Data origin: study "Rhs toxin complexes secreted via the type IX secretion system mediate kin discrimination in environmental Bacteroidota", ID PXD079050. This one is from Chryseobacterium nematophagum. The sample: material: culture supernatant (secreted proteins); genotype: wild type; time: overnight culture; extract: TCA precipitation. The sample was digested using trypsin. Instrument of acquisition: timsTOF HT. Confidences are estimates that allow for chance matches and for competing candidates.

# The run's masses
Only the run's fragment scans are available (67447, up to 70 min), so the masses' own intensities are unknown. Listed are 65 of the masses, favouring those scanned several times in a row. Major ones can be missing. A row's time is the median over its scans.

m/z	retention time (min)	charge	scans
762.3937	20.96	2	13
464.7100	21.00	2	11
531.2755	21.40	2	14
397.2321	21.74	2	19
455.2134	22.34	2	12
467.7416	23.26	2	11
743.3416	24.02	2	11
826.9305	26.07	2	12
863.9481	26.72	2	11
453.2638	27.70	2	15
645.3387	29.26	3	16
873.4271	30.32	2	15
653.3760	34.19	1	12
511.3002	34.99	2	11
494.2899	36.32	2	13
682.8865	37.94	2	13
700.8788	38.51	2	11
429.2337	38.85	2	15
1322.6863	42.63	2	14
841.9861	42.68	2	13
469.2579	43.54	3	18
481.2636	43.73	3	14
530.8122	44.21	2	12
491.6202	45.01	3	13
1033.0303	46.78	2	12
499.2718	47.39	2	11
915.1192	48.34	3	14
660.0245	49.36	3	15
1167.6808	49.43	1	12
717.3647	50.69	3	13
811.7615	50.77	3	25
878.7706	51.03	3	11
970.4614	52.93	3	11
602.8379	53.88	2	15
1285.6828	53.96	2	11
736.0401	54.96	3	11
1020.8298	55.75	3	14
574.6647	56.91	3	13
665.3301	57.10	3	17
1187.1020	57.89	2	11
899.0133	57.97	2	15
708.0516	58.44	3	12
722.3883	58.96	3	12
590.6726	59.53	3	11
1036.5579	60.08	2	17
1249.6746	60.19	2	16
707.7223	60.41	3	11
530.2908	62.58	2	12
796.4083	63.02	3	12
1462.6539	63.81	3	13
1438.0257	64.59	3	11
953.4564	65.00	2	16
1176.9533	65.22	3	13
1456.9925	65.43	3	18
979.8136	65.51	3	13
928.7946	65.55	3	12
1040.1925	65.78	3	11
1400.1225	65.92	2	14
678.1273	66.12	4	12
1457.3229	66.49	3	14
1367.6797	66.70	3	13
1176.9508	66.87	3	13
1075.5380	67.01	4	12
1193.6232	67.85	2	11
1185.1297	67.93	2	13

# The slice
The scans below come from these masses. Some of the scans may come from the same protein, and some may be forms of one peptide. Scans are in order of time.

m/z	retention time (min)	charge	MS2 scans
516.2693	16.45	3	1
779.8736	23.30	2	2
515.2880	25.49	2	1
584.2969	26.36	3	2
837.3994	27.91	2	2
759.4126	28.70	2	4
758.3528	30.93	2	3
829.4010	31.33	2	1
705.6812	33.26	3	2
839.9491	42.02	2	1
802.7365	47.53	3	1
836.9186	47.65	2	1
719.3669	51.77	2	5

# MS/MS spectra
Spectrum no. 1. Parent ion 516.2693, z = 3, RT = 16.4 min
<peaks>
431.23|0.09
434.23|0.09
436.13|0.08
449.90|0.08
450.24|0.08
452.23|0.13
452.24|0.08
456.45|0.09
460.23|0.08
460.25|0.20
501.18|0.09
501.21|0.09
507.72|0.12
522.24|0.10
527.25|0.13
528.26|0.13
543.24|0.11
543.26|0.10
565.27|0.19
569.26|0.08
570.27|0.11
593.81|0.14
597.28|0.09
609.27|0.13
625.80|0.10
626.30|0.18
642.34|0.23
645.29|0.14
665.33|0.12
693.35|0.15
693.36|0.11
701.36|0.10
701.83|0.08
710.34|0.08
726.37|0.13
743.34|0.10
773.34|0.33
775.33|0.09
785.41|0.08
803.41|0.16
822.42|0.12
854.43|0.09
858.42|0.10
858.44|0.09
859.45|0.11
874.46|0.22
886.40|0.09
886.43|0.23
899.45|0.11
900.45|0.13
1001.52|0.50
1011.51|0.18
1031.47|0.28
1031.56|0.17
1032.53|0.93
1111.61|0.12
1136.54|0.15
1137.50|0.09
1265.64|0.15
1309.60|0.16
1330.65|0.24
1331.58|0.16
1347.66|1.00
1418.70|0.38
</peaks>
Peptide call: KAPLSNDQKAEM[Oxidation]AK
Match confidence: 0.99
Ions assigned: y5 = 565.27, y10++ = 569.26, y11-CH4SO++ = 593.81, y11++ = 625.80, b12++ = 665.33, y6 = 693.36, b7 = 726.37, y7-H2O = 803.41, b8 = 854.43, y10 = 1137.50, b12-CH4SO = 1265.64, y12-NH3 = 1330.65, y12 = 1347.66, y13 = 1418.70

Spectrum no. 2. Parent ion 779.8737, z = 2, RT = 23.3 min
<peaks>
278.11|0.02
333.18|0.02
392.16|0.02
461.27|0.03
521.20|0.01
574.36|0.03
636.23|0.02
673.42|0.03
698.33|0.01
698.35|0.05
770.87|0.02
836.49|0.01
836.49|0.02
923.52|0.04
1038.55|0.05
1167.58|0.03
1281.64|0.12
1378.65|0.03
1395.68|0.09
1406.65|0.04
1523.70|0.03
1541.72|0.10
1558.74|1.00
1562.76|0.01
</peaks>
Peptide call: YNNEDSYVIKGEK
Match confidence: 0.99
Ions assigned: b2 = 278.11, y3 = 333.18, b3 = 392.16, y4 = 461.27, b4 = 521.20, y5 = 574.36, b5 = 636.23, y6 = 673.42, y12++ = 698.35, precursor-H2O++ = 770.87, y7 = 836.49, y8 = 923.52, y9 = 1038.55, y10 = 1167.58, y11 = 1281.64, y12-NH3 = 1378.65, y12 = 1395.68, precursor = 1558.74

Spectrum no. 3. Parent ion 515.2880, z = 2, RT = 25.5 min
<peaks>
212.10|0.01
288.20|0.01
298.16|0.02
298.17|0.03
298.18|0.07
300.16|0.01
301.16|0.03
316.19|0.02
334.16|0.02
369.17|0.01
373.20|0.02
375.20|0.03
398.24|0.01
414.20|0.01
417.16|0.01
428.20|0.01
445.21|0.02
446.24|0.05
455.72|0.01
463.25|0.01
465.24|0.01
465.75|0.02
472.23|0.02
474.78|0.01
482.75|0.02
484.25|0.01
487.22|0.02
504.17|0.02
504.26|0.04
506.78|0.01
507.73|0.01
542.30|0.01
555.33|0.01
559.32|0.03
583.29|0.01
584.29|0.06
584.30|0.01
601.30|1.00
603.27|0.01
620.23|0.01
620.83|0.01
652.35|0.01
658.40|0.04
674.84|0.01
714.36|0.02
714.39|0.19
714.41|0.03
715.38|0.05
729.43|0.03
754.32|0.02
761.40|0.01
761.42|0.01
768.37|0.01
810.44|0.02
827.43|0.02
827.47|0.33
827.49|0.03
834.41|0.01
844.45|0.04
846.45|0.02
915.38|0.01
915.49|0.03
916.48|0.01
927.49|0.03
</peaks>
Peptide call: TTILPNQSR
Match confidence: 0.99
Ions assigned: int PN = 212.10, b3-H2O = 298.18, y5++ = 301.16, b3 = 316.19, y4-NH3 = 487.22, y4 = 504.26, y5-H2O = 583.29, y5 = 601.30, y6 = 714.39, y7-NH3 = 810.44, y7 = 827.47
Probable second peptide in the scan: LADAVIANNK/2 at m/z 514.79, with y3 = 375.20, y4 = 446.24, y5 = 559.32, y7 = 729.43, y8 = 844.45, y9 = 915.49

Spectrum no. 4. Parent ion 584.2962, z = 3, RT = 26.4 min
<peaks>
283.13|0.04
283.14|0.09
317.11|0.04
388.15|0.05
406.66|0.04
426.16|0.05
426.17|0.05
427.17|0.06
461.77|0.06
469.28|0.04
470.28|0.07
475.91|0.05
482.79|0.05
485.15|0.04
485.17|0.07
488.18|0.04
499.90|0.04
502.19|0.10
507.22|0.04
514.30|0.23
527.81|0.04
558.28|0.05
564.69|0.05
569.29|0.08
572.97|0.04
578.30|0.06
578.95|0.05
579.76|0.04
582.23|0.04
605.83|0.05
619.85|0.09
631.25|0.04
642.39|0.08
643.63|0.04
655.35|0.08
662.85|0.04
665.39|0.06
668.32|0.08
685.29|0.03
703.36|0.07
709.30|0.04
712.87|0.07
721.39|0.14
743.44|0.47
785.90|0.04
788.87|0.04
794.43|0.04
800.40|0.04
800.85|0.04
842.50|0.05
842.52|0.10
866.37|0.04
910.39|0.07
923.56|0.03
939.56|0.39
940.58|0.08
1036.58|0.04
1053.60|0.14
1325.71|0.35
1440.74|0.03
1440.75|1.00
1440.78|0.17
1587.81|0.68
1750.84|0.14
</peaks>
Peptide call: YFDSNANPVTKPAAQK
Match confidence: 0.99
Ions assigned: a2 = 283.14, int DSN = 317.11, int DSNA = 388.15, b3 = 426.16, y9-NH3++ = 461.77, y9++ = 470.28, y5 = 514.30, precursor-H2O+++ = 578.30, y12++ = 619.85, y6 = 642.39, y7 = 743.44, y15-NH3++ = 785.90, y8 = 842.52, y9 = 939.56, y10-NH3 = 1036.58, y10 = 1053.60, y13 = 1325.71, y14 = 1440.74, y15 = 1587.81

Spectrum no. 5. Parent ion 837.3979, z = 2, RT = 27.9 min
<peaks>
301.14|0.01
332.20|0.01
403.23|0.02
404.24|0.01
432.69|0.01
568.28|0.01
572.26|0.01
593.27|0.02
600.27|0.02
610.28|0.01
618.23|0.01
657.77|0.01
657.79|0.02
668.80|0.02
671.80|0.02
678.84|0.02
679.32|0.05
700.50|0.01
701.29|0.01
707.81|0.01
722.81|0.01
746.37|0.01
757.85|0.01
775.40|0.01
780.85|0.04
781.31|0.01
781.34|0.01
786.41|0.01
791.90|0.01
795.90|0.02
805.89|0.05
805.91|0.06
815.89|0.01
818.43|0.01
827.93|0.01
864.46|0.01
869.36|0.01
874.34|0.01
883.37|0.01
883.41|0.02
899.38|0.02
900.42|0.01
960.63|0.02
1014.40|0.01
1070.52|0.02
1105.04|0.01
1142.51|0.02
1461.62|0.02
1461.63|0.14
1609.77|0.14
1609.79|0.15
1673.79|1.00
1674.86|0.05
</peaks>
Peptide call: IVFDGKDGYM[Oxidation]EAQGK
Match confidence: 0.99
Ions assigned: y4 = 403.23, y11++ = 600.27, y12++ = 657.79, b12++ = 671.80, y6 = 679.32, y13-NH3++ = 722.81, b7 = 775.40, y14++ = 780.85, y8 = 899.38, y9 = 1014.40, b10 = 1142.51, y13 = 1461.63, precursor = 1673.79

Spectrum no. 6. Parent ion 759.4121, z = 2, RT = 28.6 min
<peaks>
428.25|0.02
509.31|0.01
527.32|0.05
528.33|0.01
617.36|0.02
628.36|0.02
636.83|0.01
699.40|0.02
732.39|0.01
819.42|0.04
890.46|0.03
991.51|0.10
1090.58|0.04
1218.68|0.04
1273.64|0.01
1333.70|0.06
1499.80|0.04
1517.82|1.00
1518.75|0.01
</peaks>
Peptide call: AIDKVTASDVSNAVK
Match confidence: 0.99
Ions assigned: b4 = 428.25, b5-H2O = 509.31, b5 = 527.32, y6 = 617.36, b6 = 628.36, b13++ = 636.83, b7 = 699.40, y7 = 732.39, y8 = 819.42, y9 = 890.46, y10 = 991.51, y11 = 1090.58, y12 = 1218.68, y13 = 1333.70, precursor = 1517.82

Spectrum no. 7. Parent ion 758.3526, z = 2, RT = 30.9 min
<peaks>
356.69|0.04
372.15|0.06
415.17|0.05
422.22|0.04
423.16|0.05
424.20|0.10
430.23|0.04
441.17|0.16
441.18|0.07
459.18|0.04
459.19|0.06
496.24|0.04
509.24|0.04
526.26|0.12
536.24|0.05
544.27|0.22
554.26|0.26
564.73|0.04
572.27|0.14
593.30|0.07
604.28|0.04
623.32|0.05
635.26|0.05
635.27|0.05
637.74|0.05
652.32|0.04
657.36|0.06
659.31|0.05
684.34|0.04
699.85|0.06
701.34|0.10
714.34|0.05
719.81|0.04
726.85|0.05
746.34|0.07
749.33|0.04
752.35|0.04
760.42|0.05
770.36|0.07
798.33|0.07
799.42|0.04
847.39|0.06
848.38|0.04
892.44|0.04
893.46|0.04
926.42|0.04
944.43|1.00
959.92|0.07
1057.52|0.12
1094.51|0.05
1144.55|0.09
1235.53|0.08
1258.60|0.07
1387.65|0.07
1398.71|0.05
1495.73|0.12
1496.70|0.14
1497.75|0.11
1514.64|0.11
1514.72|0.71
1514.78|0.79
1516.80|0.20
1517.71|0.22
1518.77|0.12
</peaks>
Peptide call: AGEGGSIPTSYADYK
Match confidence: 0.99
Ions assigned: b5 = 372.15, y7++ = 424.20, b6-H2O = 441.17, b6 = 459.19, y4 = 496.24, a7 = 544.27, b7-H2O = 554.26, b7 = 572.27, int PTSYAD = 635.27, y5 = 659.31, y6 = 746.34, precursor-H2O++ = 749.33, b9-H2O = 752.35, b9 = 770.36, y7 = 847.39, y8-H2O = 926.42, y8 = 944.43, y9 = 1057.52, y10 = 1144.55, y12 = 1258.60, y13 = 1387.65

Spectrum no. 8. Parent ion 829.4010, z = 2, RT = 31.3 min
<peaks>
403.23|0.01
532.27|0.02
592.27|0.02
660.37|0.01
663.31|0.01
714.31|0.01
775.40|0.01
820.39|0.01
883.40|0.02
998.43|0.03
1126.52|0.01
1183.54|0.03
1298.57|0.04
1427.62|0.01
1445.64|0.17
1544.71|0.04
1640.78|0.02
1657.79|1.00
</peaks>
Against scan 5, this peptide measures about 15.99 Da lighter. Recurring here: scan 5's b7 and y4. Moved by the same mass, divided by the ion's charge: that scan's b10 to 1126.52, y6 to 663.31, y8 to 883.40, y9 to 998.43, y11++ to 592.27.
Peptide call: IVFDGKDGYMEAQGK
Match confidence: 0.99
Ions assigned: y4 = 403.23, y11++ = 592.27, b6 = 660.37, y6 = 663.31, y13-H2O++ = 714.31, b7 = 775.40, precursor-H2O++ = 820.39, y8 = 883.40, y9 = 998.43, b10 = 1126.52, y11 = 1183.54, y12 = 1298.57, y13-H2O = 1427.62, y13 = 1445.64, y14 = 1544.71, precursor = 1657.79

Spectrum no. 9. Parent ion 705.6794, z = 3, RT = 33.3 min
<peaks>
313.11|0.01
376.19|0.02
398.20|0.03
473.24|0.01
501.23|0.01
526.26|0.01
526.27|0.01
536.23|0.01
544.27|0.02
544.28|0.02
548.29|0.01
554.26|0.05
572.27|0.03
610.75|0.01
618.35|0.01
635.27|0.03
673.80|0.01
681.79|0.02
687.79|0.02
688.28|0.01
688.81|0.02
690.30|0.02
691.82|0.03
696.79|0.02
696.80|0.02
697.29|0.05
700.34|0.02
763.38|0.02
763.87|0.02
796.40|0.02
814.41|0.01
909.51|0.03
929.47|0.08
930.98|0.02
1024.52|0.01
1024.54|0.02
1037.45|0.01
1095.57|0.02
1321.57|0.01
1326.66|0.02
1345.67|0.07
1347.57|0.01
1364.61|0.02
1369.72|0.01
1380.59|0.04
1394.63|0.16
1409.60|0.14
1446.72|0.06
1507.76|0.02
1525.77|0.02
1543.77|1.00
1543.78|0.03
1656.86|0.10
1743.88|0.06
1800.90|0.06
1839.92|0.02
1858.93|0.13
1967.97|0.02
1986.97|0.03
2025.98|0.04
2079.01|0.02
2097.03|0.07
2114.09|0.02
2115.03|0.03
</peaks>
Against scan 7, the neutral mass is about 599.33 Da heavier. Shared peaks include scan 7's b7. Shifted by that mass: that scan's y4 to 1095.57 (y10 here), y6 to 1345.67 (y12 here), y7 to 1446.72 (y13 here), y8 to 1543.77 (y14 here), y9 to 1656.86 (y15 here).
Peptide call: AGEGGSIPTSYADYKEVSGVK
Match confidence: 0.99
Ions assigned: y10++ = 548.29, b7-H2O = 554.26, b7 = 572.27, y6 = 618.35, int PTSYAD = 635.27, y14-H2O++ = 763.38, y14-NH3++ = 763.87, y8 = 909.51, y18++ = 929.47, y9 = 1024.54, y10 = 1095.57, y12 = 1345.67, y13 = 1446.72, y14 = 1543.77, y15 = 1656.86, y16 = 1743.88, y17 = 1800.90, y18-H2O = 1839.92, y19 = 1986.97, y20-H2O = 2025.98, precursor = 2115.03

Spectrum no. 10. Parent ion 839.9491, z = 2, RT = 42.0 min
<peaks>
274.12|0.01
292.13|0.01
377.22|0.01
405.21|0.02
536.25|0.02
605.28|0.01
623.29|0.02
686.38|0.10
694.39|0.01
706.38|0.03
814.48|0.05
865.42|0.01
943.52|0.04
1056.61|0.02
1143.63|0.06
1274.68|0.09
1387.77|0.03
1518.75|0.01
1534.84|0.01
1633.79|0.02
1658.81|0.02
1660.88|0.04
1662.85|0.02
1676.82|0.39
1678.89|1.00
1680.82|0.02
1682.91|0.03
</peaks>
Peptide call: GSFIMSLEKPETIAR
Match confidence: 0.99
Ions assigned: b3-H2O = 274.12, b3 = 292.13, a4 = 377.22, b4 = 405.21, b5 = 536.25, b6-H2O = 605.28, b6 = 623.29, y6 = 686.38, y12++ = 694.39, y7 = 814.48, b8 = 865.42, y8 = 943.52, y9 = 1056.61, y10 = 1143.63, y11 = 1274.68, y12 = 1387.77, y13 = 1534.84, precursor = 1678.89

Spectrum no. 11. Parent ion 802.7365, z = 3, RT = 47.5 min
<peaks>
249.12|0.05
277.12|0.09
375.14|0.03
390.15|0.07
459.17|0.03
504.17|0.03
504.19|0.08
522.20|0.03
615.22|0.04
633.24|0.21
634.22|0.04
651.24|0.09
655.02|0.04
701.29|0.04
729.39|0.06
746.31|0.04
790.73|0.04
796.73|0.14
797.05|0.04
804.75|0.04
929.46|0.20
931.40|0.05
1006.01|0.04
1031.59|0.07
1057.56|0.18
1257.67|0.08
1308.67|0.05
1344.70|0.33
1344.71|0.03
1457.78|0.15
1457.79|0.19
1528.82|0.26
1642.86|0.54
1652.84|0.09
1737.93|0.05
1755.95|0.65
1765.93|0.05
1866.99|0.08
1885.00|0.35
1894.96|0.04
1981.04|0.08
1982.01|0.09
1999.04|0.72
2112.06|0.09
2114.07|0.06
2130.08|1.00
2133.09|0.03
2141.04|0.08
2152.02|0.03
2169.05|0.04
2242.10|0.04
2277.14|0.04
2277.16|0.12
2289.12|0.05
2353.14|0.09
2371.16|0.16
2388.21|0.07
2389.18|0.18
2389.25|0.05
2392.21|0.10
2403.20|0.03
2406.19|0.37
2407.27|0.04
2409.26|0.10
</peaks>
Peptide call: EFMNELNAISTVKPEELENAK
Match confidence: 0.99
Ions assigned: a2 = 249.12, b2 = 277.12, b3-H2O = 390.15, b4-H2O = 504.19, b4 = 522.20, b5-H2O = 633.24, b5-NH3 = 634.22, b5 = 651.24, y13++ = 729.39, precursor-H2O+++ = 796.73, precursor-NH3+++ = 797.05, y8 = 929.46, b8-H2O = 931.40, y9 = 1057.56, y11 = 1257.67, y12 = 1344.70, y13 = 1457.78, y14 = 1528.82, y15 = 1642.86, y16-H2O = 1737.93, y16 = 1755.95, y17-H2O = 1866.99, y17 = 1885.00, y18-H2O = 1981.04, y18-NH3 = 1982.01, y18 = 1999.04, y19-H2O = 2112.06, y19 = 2130.08, y20 = 2277.14, precursor = 2406.19

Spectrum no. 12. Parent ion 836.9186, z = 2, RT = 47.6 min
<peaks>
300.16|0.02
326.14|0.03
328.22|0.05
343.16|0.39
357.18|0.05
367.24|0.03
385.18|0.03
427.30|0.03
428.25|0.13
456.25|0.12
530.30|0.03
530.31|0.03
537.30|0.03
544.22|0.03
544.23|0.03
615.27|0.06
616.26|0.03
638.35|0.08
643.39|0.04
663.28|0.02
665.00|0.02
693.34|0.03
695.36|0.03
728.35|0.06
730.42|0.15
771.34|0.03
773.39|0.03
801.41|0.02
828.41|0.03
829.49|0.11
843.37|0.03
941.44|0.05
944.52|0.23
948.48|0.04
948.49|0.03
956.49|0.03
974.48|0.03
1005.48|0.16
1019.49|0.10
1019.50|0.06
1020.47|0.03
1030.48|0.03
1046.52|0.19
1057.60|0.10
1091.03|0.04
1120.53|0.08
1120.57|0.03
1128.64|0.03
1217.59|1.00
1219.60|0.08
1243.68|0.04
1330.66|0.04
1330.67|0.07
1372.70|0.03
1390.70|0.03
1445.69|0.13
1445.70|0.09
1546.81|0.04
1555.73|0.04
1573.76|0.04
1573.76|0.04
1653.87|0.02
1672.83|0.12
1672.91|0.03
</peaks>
Peptide call: VQDLPGDFYTNYLK
Match confidence: 0.99
Ions assigned: b3-NH3 = 326.14, b3 = 343.16, int QDL = 357.18, a4 = 428.25, b4 = 456.25, y4 = 537.30, y5 = 638.35, y6 = 801.41, precursor-NH3++ = 828.41, y7 = 948.48, y9 = 1120.53, y10 = 1217.59, y11 = 1330.67, y12 = 1445.69, y13-H2O = 1555.73, y13 = 1573.76, precursor = 1672.83

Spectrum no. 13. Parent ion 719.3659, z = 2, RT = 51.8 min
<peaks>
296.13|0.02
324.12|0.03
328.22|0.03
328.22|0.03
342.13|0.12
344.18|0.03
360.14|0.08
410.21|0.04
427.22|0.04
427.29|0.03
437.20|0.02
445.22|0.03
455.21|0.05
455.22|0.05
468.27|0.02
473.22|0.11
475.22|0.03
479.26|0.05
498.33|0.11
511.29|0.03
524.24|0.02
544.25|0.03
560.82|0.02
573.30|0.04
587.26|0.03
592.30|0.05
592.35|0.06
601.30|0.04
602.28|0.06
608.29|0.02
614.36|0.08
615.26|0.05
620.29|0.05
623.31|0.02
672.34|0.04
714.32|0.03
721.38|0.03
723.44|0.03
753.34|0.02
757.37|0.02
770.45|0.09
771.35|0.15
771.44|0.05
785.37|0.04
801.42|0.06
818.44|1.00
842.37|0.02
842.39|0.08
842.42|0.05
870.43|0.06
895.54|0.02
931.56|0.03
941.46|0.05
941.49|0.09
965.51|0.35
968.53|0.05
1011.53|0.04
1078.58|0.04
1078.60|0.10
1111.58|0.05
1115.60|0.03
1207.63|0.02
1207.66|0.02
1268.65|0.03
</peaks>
Peptide call: ETELFPELNFAK
Match confidence: 0.99
Ions assigned: b3-H2O = 342.13, int TEL = 344.18, b3 = 360.14, b4-H2O = 455.21, b4 = 473.22, y4 = 479.26, a5 = 592.30, y5 = 592.35, int PELNF = 601.30, b5-H2O = 602.28, b5 = 620.29, int PELNFA = 672.34, y6 = 721.38, y7-NH3 = 801.42, y7 = 818.44, b8-H2O = 941.46, y8 = 965.51, y9 = 1078.60, y10 = 1207.63

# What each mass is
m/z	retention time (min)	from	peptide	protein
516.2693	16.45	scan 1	KAPLSNDQKAEM[Oxidation]AK	Insulinase family protein (A0A3M7L815)
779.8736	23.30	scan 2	YNNEDSYVIKGEK	Insulinase family protein (A0A3M7L815)
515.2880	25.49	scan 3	TTILPNQSR	Insulinase family protein (A0A3M7L815)
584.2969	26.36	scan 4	YFDSNANPVTKPAAQK	Insulinase family protein (A0A3M7L815)
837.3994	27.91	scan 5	IVFDGKDGYM[Oxidation]EAQGK	Insulinase family protein (A0A3M7L815)
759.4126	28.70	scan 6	AIDKVTASDVSNAVK	Insulinase family protein (A0A3M7L815)
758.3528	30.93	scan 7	AGEGGSIPTSYADYK	Insulinase family protein (A0A3M7L815)
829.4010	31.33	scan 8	IVFDGKDGYMEAQGK	Insulinase family protein (A0A3M7L815)
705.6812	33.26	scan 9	AGEGGSIPTSYADYKEVSGVK	Insulinase family protein (A0A3M7L815)
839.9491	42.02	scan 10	GSFIMSLEKPETIAR	Insulinase family protein (A0A3M7L815)
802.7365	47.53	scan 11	EFMNELNAISTVKPEELENAK	Insulinase family protein (A0A3M7L815)
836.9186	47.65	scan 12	VQDLPGDFYTNYLK	Insulinase family protein (A0A3M7L815)
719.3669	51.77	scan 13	ETELFPELNFAK	Insulinase family protein (A0A3M7L815)

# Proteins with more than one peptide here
- Scans 1, 2, 3, 4, 5, 6, 7, 8, 9, 10, 11, 12 and 13: 12 peptides of Insulinase family protein (D1632_15190, A0A3M7L815). These scans cover residues 353-373, 378-392, 399-436, 459-474, 543-583, 595-607 and 625-645 of its 677 residues.